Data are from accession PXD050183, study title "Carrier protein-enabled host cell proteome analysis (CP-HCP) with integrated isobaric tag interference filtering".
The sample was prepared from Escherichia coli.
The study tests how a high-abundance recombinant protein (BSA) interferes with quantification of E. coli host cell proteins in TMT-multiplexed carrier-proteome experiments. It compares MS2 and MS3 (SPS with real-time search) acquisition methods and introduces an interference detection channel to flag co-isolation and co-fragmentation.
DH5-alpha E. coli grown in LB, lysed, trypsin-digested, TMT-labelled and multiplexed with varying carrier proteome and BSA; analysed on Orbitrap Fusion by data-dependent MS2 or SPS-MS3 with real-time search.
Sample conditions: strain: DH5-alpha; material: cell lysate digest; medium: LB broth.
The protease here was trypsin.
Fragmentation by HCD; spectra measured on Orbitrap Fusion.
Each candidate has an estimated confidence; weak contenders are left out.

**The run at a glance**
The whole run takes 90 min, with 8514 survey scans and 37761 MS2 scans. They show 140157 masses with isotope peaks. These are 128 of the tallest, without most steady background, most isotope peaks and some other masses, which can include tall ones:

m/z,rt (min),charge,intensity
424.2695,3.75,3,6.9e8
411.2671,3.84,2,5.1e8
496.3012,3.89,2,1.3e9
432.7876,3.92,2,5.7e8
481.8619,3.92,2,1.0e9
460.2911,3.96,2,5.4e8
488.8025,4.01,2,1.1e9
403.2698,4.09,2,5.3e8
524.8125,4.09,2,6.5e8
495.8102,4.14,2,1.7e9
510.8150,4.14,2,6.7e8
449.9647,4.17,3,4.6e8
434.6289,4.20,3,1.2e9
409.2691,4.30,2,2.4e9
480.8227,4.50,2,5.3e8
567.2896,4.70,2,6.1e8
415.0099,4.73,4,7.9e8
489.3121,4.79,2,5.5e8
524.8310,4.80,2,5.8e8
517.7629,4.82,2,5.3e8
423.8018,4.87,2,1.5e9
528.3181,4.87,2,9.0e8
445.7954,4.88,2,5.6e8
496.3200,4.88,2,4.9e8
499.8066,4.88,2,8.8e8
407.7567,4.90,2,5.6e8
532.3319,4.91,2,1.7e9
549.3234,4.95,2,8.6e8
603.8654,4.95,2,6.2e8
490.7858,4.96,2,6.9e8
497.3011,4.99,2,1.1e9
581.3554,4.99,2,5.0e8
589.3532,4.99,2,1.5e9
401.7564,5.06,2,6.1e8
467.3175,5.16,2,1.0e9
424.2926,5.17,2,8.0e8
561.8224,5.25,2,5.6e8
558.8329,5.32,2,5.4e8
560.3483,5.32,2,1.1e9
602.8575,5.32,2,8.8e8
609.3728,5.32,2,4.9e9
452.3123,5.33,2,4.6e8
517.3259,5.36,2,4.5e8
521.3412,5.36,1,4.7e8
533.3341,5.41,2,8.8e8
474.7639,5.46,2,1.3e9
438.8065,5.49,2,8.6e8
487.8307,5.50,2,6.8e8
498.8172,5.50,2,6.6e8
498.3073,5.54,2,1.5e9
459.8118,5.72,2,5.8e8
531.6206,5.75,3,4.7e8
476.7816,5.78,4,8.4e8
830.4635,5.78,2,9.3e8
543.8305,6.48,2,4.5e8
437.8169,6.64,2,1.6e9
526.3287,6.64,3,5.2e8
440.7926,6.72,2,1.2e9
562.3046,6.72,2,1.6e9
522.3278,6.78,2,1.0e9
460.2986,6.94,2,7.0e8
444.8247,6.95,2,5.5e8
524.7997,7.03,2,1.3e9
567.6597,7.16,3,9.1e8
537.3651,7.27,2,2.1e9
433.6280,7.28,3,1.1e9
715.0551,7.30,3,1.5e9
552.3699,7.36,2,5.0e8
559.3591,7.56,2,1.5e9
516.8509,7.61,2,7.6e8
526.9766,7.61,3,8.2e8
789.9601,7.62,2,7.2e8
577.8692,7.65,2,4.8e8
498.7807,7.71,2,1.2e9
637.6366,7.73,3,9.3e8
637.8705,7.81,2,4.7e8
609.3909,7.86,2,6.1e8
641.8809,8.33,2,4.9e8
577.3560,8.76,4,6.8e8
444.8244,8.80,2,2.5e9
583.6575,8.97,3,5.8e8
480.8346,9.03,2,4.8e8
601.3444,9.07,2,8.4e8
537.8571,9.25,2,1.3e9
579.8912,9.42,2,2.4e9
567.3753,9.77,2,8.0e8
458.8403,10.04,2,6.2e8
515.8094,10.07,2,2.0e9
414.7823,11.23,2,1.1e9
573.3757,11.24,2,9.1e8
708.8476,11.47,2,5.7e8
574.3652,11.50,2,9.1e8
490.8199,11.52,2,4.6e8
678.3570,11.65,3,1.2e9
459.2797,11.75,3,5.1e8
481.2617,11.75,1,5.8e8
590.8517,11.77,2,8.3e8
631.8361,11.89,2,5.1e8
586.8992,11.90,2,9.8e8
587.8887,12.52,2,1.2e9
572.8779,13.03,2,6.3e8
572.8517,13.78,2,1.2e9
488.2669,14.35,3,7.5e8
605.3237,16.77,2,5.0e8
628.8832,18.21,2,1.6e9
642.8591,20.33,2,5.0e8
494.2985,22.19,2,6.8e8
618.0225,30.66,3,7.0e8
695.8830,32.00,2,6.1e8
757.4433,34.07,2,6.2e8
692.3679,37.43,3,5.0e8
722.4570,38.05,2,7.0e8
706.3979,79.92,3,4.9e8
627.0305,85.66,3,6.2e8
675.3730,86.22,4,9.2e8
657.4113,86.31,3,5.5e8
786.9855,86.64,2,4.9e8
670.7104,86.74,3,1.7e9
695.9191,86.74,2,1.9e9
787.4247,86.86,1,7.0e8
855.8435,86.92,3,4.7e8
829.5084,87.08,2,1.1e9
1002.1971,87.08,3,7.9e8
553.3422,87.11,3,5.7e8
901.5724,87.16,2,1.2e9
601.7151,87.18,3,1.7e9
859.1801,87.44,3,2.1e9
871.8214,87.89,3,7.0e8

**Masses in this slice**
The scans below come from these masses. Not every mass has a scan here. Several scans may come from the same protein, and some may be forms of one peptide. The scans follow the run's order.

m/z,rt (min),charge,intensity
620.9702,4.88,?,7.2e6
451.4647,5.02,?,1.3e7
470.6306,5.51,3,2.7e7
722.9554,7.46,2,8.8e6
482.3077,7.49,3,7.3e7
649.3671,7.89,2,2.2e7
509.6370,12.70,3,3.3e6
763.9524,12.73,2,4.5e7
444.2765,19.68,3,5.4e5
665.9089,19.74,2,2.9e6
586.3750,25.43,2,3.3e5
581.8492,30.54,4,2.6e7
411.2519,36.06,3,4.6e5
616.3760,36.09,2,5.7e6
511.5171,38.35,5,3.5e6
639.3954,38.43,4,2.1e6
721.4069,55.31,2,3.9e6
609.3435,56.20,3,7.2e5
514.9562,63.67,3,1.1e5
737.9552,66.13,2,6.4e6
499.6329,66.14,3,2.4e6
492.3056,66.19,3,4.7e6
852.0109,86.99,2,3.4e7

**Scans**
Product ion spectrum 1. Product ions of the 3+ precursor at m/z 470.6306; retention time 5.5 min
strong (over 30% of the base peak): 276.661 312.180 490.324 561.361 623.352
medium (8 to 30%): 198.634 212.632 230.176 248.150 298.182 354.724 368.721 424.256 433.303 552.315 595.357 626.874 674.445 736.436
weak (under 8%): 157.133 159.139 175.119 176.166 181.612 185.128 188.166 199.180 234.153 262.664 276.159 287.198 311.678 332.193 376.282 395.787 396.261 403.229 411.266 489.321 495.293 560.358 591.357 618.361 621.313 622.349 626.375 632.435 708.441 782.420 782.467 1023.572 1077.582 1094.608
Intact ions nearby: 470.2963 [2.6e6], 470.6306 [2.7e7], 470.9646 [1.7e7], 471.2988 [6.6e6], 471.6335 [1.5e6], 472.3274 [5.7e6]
Peak annotations:
* 212.632 = b2++
* 248.150 = b3++
* 276.661 = b4++
* 287.198 = b1
* 312.180 = b5++
* 368.721 = b6++
* 376.282 = y1
* 396.261 = a2
* 424.256 = b2
* 433.303 = y2
* 490.324 = y3
* 495.293 = b3
* 552.315 = b4
* 561.361 = y4
* 595.357 = a5
* 623.352 = b5
* 674.445 = y5
* 708.441 = a6
* 736.436 = b6
Shortlist:
1. (tmt)-GHAGAIIAGGK(tmt) | 0.99
Source protein: Succinate--CoA ligase [ADP-forming] subunit alpha (sucD, P0AGF1)

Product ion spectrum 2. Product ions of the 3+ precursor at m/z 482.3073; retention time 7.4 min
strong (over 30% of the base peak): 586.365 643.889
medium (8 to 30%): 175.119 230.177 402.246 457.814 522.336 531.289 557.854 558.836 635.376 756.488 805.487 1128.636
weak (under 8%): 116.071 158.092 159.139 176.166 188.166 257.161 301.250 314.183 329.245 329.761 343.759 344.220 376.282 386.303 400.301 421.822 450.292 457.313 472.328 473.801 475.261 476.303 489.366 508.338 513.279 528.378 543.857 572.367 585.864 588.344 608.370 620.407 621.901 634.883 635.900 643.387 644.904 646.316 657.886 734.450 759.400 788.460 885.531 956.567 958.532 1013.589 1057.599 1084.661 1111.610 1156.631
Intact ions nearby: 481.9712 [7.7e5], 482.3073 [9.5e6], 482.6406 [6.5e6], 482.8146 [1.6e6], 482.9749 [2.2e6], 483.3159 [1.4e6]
Peak annotations:
* 158.092 = y1-NH3
* 175.119 = y1
* 257.161 = y2-NH3
* 301.250 = a1
* 314.183 = y3-NH3
* 329.245 = b1
* 343.759 = b2++
* 400.301 = b3++
* 402.246 = y4
* 457.814 = b4++
* 476.303 = parent-H2O+++
* 513.279 = y5-H2O
* 522.336 = b5++
* 531.289 = y5
* 557.854 = b6++
* 558.836 = y8++
* 586.365 = b7++
* 635.900 = b8++
* 646.316 = y6
* 759.400 = y7
Shortlist:
1. (tmt)-VK(tmt)LDEAGVR | 0.99
Source protein: Succinate--CoA ligase [ADP-forming] subunit alpha (sucD, P0AGF1)

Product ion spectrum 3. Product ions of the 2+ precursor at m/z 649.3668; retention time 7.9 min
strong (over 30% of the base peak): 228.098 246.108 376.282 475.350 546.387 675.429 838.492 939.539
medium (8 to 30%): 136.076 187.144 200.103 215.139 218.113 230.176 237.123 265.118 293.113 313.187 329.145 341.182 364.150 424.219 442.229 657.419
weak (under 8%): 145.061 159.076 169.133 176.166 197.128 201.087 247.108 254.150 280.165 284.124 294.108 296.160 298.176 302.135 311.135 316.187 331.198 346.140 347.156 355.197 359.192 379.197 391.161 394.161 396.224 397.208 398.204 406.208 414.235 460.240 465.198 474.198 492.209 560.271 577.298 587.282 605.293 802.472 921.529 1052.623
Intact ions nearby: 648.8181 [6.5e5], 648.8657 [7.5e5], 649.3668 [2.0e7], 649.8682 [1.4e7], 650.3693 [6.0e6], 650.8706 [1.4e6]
Peak annotations:
* 136.076 = imm(Y)
* 145.061 = b2
* 159.076 = internal-GT
* 187.144 = internal-TL-CO
* 197.128 = internal-TL-H2O
* 201.087 = internal-EA
* 215.139 = internal-TL
* 218.113 = a3
* 228.098 = b3-H2O
* 237.123 = internal-TY-CO
* 246.108 = b3
* 247.108 = internal-TY-H2O
* 265.118 = internal-TY
* 293.113 = internal-YE
* 298.176 = internal-TLT-H2O
* 316.187 = internal-TLT
* 331.198 = a4
* 341.182 = b4-H2O
* 346.140 = internal-YEA-H2O
* 359.192 = b4
* 364.150 = internal-YEA
* 376.282 = y1
* 394.161 = internal-TYE
* 442.229 = b5-H2O
* 460.240 = b5
* 465.198 = internal-TYEA
* 475.350 = y2
* 546.387 = y3
* 605.293 = b6-H2O
* 657.419 = y4-H2O
* 675.429 = y4
* 838.492 = y5
* 921.529 = y6-H2O
* 939.539 = y6
* 1052.623 = y7
Shortlist:
1. SGTLTYEAVK(tmt) | 0.99
Source protein: Succinate--CoA ligase [ADP-forming] subunit alpha (sucD, P0AGF1)

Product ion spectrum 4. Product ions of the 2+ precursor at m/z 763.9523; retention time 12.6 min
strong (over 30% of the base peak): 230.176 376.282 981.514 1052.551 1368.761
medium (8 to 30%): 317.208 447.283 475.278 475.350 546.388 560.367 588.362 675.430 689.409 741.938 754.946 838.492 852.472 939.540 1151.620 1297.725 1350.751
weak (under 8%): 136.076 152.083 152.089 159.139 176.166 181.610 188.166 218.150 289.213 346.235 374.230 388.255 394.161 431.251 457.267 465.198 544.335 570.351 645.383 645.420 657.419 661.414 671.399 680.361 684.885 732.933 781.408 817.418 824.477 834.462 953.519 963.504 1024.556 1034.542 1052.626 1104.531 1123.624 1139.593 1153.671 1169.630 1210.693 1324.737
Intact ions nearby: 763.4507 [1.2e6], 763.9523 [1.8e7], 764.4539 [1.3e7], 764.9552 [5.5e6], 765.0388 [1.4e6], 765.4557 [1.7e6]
Compared with scan 3, the neutral mass is about 229.17 Da heavier. Shared peaks include scan 3's y1, y2, y3, y4, y5, y6 and y7. Shifted by that mass: that scan's b2 to 374.230, b3 to 475.278, b4 to 588.362, b5 to 689.409.
Peak annotations:
* 136.076 = imm(Y)
* 289.213 = a1
* 317.208 = b1
* 346.235 = a2
* 374.230 = b2
* 376.282 = y1
* 394.161 = internal-TYE
* 447.283 = a3
* 457.267 = b3-H2O
* 465.198 = internal-TYEA
* 475.278 = b3
* 475.350 = y2
* 546.388 = y3
* 560.367 = a4
* 570.351 = b4-H2O
* 588.362 = b4
* 657.419 = y4-H2O
* 661.414 = a5
* 671.399 = b5-H2O
* 675.430 = y4
* 689.409 = b5
* 754.946 = parent-H2O++
* 824.477 = a6
* 834.462 = b6-H2O
* 838.492 = y5
* 852.472 = b6
* 939.540 = y6
* 953.519 = a7
* 963.504 = b7-H2O
* 981.514 = b7
* 1024.556 = a8
* 1034.542 = b8-H2O
* 1052.551 = b8
* 1052.626 = y7
* 1123.624 = a9
* 1151.620 = b9
* 1153.671 = y8
* 1210.693 = y9
Shortlist:
1. (tmt)-SGTLTYEAVK(tmt) | 0.99
Source protein: Succinate--CoA ligase [ADP-forming] subunit alpha (sucD, P0AGF1)

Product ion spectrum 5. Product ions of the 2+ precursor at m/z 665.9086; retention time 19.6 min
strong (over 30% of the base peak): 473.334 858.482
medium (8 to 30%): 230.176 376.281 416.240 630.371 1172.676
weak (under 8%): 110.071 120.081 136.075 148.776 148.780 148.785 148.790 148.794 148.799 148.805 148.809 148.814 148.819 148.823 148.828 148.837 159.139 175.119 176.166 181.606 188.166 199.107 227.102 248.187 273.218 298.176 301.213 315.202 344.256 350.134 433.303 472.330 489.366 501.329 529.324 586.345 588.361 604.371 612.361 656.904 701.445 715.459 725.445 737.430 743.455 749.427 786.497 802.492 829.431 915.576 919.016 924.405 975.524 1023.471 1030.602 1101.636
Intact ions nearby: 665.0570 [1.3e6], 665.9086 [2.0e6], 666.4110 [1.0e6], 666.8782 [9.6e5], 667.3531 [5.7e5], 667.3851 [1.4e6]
Peak annotations:
* 273.218 = a1
* 301.213 = b1
* 376.281 = y1
* 416.240 = b2
* 473.334 = y2
* 501.329 = a3
* 529.324 = b3
* 588.361 = y3
* 612.361 = b4-H2O
* 630.371 = b4
* 656.904 = parent-H2O++
* 701.445 = y4
* 715.459 = a5
* 725.445 = b5-H2O
* 743.455 = b5
* 802.492 = y5
* 858.482 = b6
* 915.576 = y6
* 1030.602 = y7
Shortlist:
1. (tmt)-ADITLDPK(tmt) | 0.99
Source protein: Intermembrane phospholipid transport system binding protein MlaD (mlaD, P64605)

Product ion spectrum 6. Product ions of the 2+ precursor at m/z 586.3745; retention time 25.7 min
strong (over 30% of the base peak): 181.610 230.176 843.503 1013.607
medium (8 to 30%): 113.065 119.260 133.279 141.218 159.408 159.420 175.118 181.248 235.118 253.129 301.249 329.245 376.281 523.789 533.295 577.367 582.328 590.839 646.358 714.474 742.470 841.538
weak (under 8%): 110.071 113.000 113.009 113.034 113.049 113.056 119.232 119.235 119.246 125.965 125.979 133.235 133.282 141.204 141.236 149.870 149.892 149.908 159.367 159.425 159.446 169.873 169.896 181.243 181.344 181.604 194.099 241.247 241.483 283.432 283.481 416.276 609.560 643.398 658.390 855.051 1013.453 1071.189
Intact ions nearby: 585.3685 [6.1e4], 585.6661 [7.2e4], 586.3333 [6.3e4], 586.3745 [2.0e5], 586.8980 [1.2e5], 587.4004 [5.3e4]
Peak annotations:
* 175.118 = y1
* 301.249 = a1
* 329.245 = b1
* 416.276 = b2
* 577.367 = parent-H2O++
* 643.398 = b5
* 714.474 = a6
* 742.470 = b6
* 841.538 = b7
* 843.503 = y9
Shortlist:
1. (tmt)-VSIGGVVVGR | 0.99
Source protein: Intermembrane phospholipid transport system binding protein MlaD (mlaD, P64605)

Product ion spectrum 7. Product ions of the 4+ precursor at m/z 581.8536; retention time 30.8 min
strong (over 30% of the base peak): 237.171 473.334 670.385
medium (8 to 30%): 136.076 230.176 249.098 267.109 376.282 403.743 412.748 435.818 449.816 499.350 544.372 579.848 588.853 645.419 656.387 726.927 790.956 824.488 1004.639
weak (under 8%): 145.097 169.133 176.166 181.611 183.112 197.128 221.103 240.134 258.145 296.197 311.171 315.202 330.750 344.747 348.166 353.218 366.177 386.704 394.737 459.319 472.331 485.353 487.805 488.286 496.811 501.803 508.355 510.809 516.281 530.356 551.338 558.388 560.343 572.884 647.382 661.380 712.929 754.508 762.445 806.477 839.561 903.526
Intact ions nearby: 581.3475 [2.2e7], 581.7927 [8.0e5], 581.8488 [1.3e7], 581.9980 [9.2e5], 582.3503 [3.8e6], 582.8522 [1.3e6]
Peak annotations:
* 136.076 = imm(Y)
* 169.133 = internal-PV-CO
* 197.128 = internal-PV
* 237.171 = y2++
* 240.134 = internal-GVT-H2O
* 249.098 = b2-H2O
* 258.145 = internal-GVT
* 267.109 = b2
* 296.197 = internal-PVV
* 348.166 = b3-H2O
* 353.218 = internal-PVVG
* 366.177 = b3
* 376.282 = y1
* 403.743 = b5-H2O++
* 412.748 = b5++
* 459.319 = internal-TK(tmt)
* 473.334 = y2
* 501.803 = b7-H2O++
* 510.809 = b7++
* 516.281 = internal-PVVGY
* 544.372 = y3
* 551.338 = b8-H2O++
* 558.388 = internal-VTK(tmt)
* 560.343 = b8++
* 579.848 = b9-H2O++
* 588.853 = b9++
* 645.419 = y4
* 661.380 = b10-H2O++
* 670.385 = b10++
* 726.927 = b11++
* 762.445 = b12++
* 790.956 = b13++
* 806.477 = b5-H2O
* 824.488 = b5
* 903.526 = b6-H2O
Shortlist:
1. EHVTK(tmt)PVVGYIAGVTAPK(tmt) | 0.99
Source protein: Succinate--CoA ligase [ADP-forming] subunit alpha (sucD, P0AGF1)

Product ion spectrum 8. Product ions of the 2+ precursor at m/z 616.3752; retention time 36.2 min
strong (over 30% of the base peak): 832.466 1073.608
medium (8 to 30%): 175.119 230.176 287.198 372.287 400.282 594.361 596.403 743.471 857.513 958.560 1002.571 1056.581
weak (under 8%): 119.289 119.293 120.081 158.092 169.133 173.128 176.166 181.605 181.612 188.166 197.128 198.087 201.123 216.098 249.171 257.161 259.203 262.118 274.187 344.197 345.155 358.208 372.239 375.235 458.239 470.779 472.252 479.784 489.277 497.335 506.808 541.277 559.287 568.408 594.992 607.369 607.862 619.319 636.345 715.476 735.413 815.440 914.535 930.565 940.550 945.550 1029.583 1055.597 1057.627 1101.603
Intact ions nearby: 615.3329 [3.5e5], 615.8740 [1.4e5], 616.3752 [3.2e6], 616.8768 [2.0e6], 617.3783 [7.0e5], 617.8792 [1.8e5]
Peak annotations:
* 120.081 = imm(F)
* 158.092 = y1-NH3
* 169.133 = internal-PV-CO
* 173.128 = internal-TV-CO
* 175.119 = y1
* 197.128 = internal-PV
* 198.087 = internal-NT-H2O
* 201.123 = internal-TV
* 216.098 = internal-NT
* 257.161 = y2-NH3
* 262.118 = internal-FN
* 274.187 = y2
* 344.197 = internal-PVF
* 358.208 = y3-NH3
* 375.235 = y3
* 458.239 = internal-PVFN
* 472.252 = y4-NH3
* 489.277 = y4
* 559.287 = internal-PVFNT
* 596.403 = b4
* 607.369 = parent-H2O++
* 607.862 = parent-NH3++
* 619.319 = y5-NH3
* 636.345 = y5
* 735.413 = y6
* 743.471 = b5
* 815.440 = y7-NH3
* 832.466 = y7
* 857.513 = b6
* 930.565 = a7
* 940.550 = b7-H2O
* 945.550 = y8
* 958.560 = b7
* 1057.627 = b8
Shortlist:
1. (tmt)-GLPVFNTVR | 0.99
Source protein: Succinate--CoA ligase [ADP-forming] subunit alpha (sucD, P0AGF1)

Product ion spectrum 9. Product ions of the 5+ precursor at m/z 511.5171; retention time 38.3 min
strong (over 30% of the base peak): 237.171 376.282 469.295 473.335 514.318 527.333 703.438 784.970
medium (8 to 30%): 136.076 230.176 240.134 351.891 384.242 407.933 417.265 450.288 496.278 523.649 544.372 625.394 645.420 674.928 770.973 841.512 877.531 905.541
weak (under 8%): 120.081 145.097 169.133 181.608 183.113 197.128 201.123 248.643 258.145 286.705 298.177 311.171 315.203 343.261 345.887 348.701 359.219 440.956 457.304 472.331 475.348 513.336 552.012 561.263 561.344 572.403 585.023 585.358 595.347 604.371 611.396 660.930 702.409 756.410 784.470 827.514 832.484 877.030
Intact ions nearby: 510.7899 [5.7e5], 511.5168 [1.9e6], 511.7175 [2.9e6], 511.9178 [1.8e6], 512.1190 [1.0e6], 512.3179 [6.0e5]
Relative to scan 7, the neutral mass is about 229.16 Da heavier. Shared peaks include scan 7's y1, y2, y2++, y3 and y4. Moved by the same mass, divided by the ion's charge: that scan's b2 to 496.278, b3 to 595.347, b5++ to 527.333, b7++ to 625.394, b8++ to 674.928.
Peak annotations:
* 136.076 = imm(Y)
* 169.133 = internal-PV-CO
* 183.113 = internal-VT-H2O
* 197.128 = internal-PV
* 201.123 = internal-VT
* 237.171 = y2++
* 248.643 = b2++
* 298.177 = b3++
* 348.701 = b4++
* 351.891 = b5+++
* 359.219 = b1
* 376.282 = y1
* 384.242 = b6+++
* 417.265 = b7+++
* 450.288 = b8+++
* 469.295 = b9+++
* 473.335 = y2
* 496.278 = b2
* 523.649 = b10+++
* 527.333 = b5++
* 544.372 = y3
* 561.344 = b11+++
* 585.023 = b12+++
* 585.358 = b12+++ 13C
* 595.347 = b3
* 625.394 = b7++
* 645.420 = y4
* 674.928 = b8++
* 703.438 = b9++
* 784.970 = b10++
* 841.512 = b11++
* 877.030 = b12++
* 877.531 = b12++ 13C
* 905.541 = b13++
Shortlist:
1. (tmt)-EHVTK(tmt)PVVGYIAGVTAPK(tmt) | 0.99
Source protein: Succinate--CoA ligase [ADP-forming] subunit alpha (sucD, P0AGF1)

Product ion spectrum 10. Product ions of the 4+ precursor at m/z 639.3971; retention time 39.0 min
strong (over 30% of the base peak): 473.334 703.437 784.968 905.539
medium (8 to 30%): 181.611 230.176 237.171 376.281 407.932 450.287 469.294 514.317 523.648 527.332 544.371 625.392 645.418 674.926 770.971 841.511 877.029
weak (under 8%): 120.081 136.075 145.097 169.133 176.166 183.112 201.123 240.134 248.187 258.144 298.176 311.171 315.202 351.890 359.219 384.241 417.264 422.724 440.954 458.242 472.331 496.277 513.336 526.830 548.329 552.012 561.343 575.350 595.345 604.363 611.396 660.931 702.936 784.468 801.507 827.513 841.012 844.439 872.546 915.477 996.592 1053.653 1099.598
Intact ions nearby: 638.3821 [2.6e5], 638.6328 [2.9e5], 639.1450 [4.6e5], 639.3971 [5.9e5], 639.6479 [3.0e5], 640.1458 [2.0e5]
Peak annotations:
* 136.075 = imm(Y)
* 183.112 = internal-VT-H2O
* 201.123 = internal-VT
* 237.171 = y2++
* 240.134 = internal-GVT-H2O
* 258.144 = internal-GVT
* 298.176 = b3++
* 351.890 = b5+++
* 359.219 = b1
* 376.281 = y1
* 384.241 = b6+++
* 417.264 = b7+++
* 450.287 = b8+++
* 469.294 = b9+++
* 473.334 = y2
* 496.277 = b2
* 523.648 = b10+++
* 527.332 = b5++
* 544.371 = y3
* 561.343 = b11+++
* 595.345 = b3
* 625.392 = b7++
* 645.418 = y4
* 674.926 = b8++
* 703.437 = b9++
* 784.968 = b10++
* 801.507 = y6
* 841.511 = b11++
* 872.546 = y7
* 877.029 = b12++
* 905.539 = b13++
* 996.592 = b15-H2O++
* 1053.653 = b5
Shortlist:
1. (tmt)-EHVTK(tmt)PVVGYIAGVTAPK(tmt) as its M+1 isotope | 0.99
Source protein: Succinate--CoA ligase [ADP-forming] subunit alpha (sucD, P0AGF1)

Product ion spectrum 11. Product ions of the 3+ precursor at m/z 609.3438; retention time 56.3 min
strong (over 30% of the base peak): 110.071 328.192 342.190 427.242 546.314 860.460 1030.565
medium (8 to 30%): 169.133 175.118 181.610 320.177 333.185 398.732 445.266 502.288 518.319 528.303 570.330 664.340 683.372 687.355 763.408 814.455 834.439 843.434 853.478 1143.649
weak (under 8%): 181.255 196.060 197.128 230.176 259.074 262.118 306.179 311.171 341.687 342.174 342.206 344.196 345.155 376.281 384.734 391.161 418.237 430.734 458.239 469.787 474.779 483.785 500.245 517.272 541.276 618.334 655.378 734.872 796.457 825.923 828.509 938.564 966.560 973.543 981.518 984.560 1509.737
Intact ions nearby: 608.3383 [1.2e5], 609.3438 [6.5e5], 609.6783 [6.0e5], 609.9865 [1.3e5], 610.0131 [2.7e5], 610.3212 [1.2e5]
Peak annotations:
* 110.071 = imm(H)
* 169.133 = internal-PV-CO
* 175.118 = y1
* 197.128 = internal-PV
* 262.118 = internal-FN
* 333.185 = b5-H2O++
* 342.190 = b5++
* 344.196 = internal-PVF
* 391.161 = internal-FNT(fo)
* 398.732 = b6++
* 418.237 = b7-H2O++
* 427.242 = b7++
* 430.734 = y7++
* 445.266 = b3
* 458.239 = internal-PVFN
* 474.779 = b8-H2O++
* 483.785 = b8++
* 500.245 = y4-NH3
* 517.272 = y4
* 528.303 = b4-H2O
* 546.314 = b4
* 655.378 = b11++
* 664.340 = y5
* 683.372 = b5
* 763.408 = y6
* 796.457 = b6
* 843.434 = y7-NH3
* 853.478 = b7
* 860.460 = y7
* 938.564 = a8
* 966.560 = b8
* 973.543 = y8
* 1030.565 = y9
* 1143.649 = y10
Shortlist:
1. (tmt)-GGTTHLGLPVFNT(fo)VR | 0.85
Source protein: Succinate--CoA ligase [ADP-forming] subunit alpha (sucD, P0AGF1)

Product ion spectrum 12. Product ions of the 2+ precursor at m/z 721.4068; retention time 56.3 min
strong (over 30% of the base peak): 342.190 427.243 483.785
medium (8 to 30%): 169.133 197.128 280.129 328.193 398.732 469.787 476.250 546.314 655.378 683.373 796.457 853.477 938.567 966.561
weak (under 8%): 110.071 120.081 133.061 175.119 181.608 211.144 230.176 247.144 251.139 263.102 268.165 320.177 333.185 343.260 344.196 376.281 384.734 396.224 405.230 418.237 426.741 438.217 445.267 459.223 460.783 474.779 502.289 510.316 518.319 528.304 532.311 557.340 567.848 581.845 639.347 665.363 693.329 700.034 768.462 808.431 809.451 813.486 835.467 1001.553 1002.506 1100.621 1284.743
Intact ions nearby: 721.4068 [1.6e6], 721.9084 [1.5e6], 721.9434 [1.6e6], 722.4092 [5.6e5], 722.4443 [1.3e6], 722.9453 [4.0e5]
Relative to scan 11, this peptide measures about 384.21 Da lighter. Recurring here: scan 11's b5, b6, b6++, b7, b7++, b8, b8++ and b11++. Moved by the same mass: that scan's y4 to 133.061 (y1 here), y5 to 280.129 (y2 here), y7 to 476.250 (y4 here).
Peak annotations:
* 110.071 = imm(H)
* 120.081 = imm(F)
* 133.061 = y1
* 169.133 = internal-PV-CO
* 197.128 = internal-PV
* 211.144 = internal-LP
* 247.144 = internal-VF
* 263.102 = y2-NH3
* 268.165 = internal-GLP
* 280.129 = y2
* 344.196 = internal-PVF
* 398.732 = b6++
* 418.237 = b7-H2O++
* 427.243 = b7++
* 445.267 = b3
* 459.223 = y4-NH3
* 474.779 = b8-H2O++
* 476.250 = y4
* 483.785 = b8++
* 518.319 = a4
* 528.304 = b4-H2O
* 532.311 = b9++
* 546.314 = b4
* 581.845 = b10++
* 655.378 = b11++
* 665.363 = b5-H2O
* 683.373 = b5
* 768.462 = a6
* 796.457 = b6
* 835.467 = b7-H2O
* 853.477 = b7
* 938.567 = a8
* 966.561 = b8
Shortlist:
1. (tmt)-GGTTHLGLPVFN | 0.99
Source protein: Succinate--CoA ligase [ADP-forming] subunit alpha (sucD, P0AGF1)

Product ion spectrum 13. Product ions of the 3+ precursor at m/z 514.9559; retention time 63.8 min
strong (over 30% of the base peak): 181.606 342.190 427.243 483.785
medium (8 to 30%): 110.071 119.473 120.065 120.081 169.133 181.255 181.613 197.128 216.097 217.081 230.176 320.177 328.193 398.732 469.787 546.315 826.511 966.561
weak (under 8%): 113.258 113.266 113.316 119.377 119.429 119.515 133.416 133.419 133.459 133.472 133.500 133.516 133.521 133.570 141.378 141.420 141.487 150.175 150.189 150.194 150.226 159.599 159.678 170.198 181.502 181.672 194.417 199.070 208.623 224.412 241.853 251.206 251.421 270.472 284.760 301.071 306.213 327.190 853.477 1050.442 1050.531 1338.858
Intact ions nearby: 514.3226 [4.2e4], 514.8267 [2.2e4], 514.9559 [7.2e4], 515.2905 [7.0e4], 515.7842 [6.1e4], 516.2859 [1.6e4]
Compared with scan 12, this peptide measures about 101.05 Da heavier. The peaks in common include scan 12's b4, b6++, b7, b7++, b8 and b8++.
Peak annotations:
* 110.071 = imm(H)
* 120.065 = y1
* 120.081 = imm(F)
* 169.133 = internal-PV-CO
* 197.128 = internal-PV
* 216.097 = y2-H2O
* 217.081 = y2-NH3
* 342.190 = b5++
* 398.732 = b6++
* 427.243 = b7++
* 483.785 = b8++
* 546.315 = b4
* 853.477 = b7
* 966.561 = b8
Shortlist:
1. (tmt)-GGTTHLGLPVFNT | 0.98
Source protein: Succinate--CoA ligase [ADP-forming] subunit alpha (sucD, P0AGF1)

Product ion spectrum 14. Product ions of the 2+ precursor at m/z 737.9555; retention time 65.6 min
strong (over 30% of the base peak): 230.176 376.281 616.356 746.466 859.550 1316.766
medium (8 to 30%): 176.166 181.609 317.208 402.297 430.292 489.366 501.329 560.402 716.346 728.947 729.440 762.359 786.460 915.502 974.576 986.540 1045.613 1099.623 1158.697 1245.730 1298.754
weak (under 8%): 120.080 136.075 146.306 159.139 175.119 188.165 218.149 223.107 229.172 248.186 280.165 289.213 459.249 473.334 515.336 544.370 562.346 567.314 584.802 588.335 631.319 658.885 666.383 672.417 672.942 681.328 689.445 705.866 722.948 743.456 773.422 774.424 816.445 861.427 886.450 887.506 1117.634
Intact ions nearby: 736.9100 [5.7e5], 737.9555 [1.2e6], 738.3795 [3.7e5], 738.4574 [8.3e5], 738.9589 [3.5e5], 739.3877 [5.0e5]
Peak annotations:
* 289.213 = a1
* 317.208 = b1
* 376.281 = y1
* 402.297 = a2
* 430.292 = b2
* 473.334 = a3
* 489.366 = y2
* 501.329 = b3
* 560.402 = y3
* 616.356 = b4
* 672.417 = y4-NH3
* 689.445 = y4
* 728.947 = parent-H2O++
* 729.440 = b5
* 746.466 = y5
* 786.460 = b6
* 859.550 = y6
* 887.506 = a7
* 915.502 = b7
* 974.576 = y7
* 986.540 = b8
* 1045.613 = y8
* 1099.623 = b9
* 1158.697 = y9
Shortlist:
1. (tmt)-SLADIGEALK(tmt) | 0.99
Source protein: Succinate--CoA ligase [ADP-forming] subunit alpha (sucD, P0AGF1)

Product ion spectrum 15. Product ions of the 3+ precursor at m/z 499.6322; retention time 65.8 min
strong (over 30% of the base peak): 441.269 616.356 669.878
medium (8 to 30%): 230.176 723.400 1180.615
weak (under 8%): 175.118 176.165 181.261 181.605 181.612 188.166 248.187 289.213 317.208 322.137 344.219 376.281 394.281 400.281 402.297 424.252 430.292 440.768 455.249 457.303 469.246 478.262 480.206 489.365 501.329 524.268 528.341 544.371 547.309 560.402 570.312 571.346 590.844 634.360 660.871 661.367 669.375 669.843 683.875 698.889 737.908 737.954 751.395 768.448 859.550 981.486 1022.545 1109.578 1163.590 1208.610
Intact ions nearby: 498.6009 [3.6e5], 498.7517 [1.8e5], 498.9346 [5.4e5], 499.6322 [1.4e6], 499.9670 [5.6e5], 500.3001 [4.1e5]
Against scan 14, the neutral mass is about 21.98 Da heavier. Shared peaks include that scan's b1, b2, b3, b4, y1, y2 and y3. Moved by the same mass: scan 14's y5 to 768.448.
Peak annotations:
* 289.213 = a1
* 317.208 = b1
* 376.281 = y1
* 402.297 = a2
* 430.292 = b2
* 441.269 = y6++
* 489.365 = y2
* 501.329 = b3
* 560.402 = y3
* 590.844 = y9++
* 616.356 = b4
* 768.448 = y5
Shortlist:
1. (tmt)-SLADIGEALK(tmt) with a sodium ion in place of a proton (+21.982 Da); the site is not settled | 0.90
Source protein: Succinate--CoA ligase [ADP-forming] subunit alpha (sucD, P0AGF1)

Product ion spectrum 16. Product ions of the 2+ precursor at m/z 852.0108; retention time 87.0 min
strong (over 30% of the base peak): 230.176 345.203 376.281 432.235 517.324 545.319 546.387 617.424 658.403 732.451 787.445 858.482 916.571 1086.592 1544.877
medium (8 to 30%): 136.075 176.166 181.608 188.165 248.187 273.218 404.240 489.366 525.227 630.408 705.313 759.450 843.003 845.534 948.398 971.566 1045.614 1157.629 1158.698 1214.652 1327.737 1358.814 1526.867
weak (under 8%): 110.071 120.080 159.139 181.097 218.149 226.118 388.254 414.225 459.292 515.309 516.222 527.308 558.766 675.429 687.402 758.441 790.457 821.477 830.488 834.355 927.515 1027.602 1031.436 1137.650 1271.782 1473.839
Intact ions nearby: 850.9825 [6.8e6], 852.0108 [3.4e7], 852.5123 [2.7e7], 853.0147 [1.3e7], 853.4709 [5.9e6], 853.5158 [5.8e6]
Peak annotations:
* 345.203 = b1
* 376.281 = y1
* 404.240 = a2
* 414.225 = b2-H2O
* 432.235 = b2
* 489.366 = y2
* 517.324 = a3
* 527.308 = b3-H2O
* 545.319 = b3
* 546.387 = y3
* 617.424 = y4
* 630.408 = a4
* 658.403 = b4
* 732.451 = y5
* 759.450 = a5
* 787.445 = b5
* 830.488 = a6
* 843.003 = parent-H2O++
* 845.534 = y6
* 858.482 = b6
* 916.571 = y7
* 971.566 = b7
* 1027.602 = y8-H2O
* 1045.614 = y8
* 1086.592 = b8
* 1157.629 = b9
* 1158.698 = y9
* 1214.652 = b10
* 1271.782 = y10
* 1327.737 = b11
* 1358.814 = y11
Shortlist:
1. (tmt)-DSILEAIDAGIK(tmt) | 0.99
Source protein: Succinate--CoA ligase [ADP-forming] subunit alpha (sucD, P0AGF1)

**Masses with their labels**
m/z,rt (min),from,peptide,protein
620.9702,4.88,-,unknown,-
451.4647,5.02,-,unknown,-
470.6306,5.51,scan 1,(tmt)-GHAGAIIAGGK(tmt),sucD
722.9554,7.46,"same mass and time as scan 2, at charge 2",(tmt)-VK(tmt)LDEAGVR,sucD
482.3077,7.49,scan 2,(tmt)-VK(tmt)LDEAGVR,sucD
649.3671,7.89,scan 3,SGTLTYEAVK(tmt),sucD
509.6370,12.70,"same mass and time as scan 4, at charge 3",(tmt)-SGTLTYEAVK(tmt),sucD
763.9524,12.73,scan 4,(tmt)-SGTLTYEAVK(tmt),sucD
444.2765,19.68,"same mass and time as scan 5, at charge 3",(tmt)-ADITLDPK(tmt),mlaD
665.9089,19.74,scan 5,(tmt)-ADITLDPK(tmt),mlaD
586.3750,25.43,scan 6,(tmt)-VSIGGVVVGR,mlaD
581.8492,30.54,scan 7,EHVTK(tmt)PVVGYIAGVTAPK(tmt),sucD
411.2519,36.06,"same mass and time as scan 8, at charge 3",(tmt)-GLPVFNTVR,sucD
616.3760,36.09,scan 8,(tmt)-GLPVFNTVR,sucD
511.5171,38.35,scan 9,(tmt)-EHVTK(tmt)PVVGYIAGVTAPK(tmt),sucD
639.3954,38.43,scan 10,(tmt)-EHVTK(tmt)PVVGYIAGVTAPK(tmt) as its M+1 isotope,sucD
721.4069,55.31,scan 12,(tmt)-GGTTHLGLPVFN,sucD
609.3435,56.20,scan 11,(tmt)-GGTTHLGLPVFNT(fo)VR,sucD
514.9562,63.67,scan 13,(tmt)-GGTTHLGLPVFNT,sucD
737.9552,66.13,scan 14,(tmt)-SLADIGEALK(tmt),sucD
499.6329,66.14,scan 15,(tmt)-SLADIGEALK(tmt) + a sodium ion in place of a proton (+21.982 Da) (site open),sucD
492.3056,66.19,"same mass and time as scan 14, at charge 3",(tmt)-SLADIGEALK(tmt),sucD
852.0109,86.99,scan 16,(tmt)-DSILEAIDAGIK(tmt),sucD

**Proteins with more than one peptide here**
- Scans 1, 2, 3, 4, 7, 8, 9, 10, 11, 12, 13, 14, 15 and 16: 10 peptides of Succinate--CoA ligase [ADP-forming] subunit alpha (sucD, P0AGF1). These scans cover residues 44-58, 80-91, 110-118, 154-163, 224-241, 246-256 and 276-285 of its 289 residues.
- Scans 5 and 6: 2 peptides of Intermembrane phospholipid transport system binding protein MlaD (mlaD, P64605). These scans cover residues 58-67 and 69-76 of its 183 residues.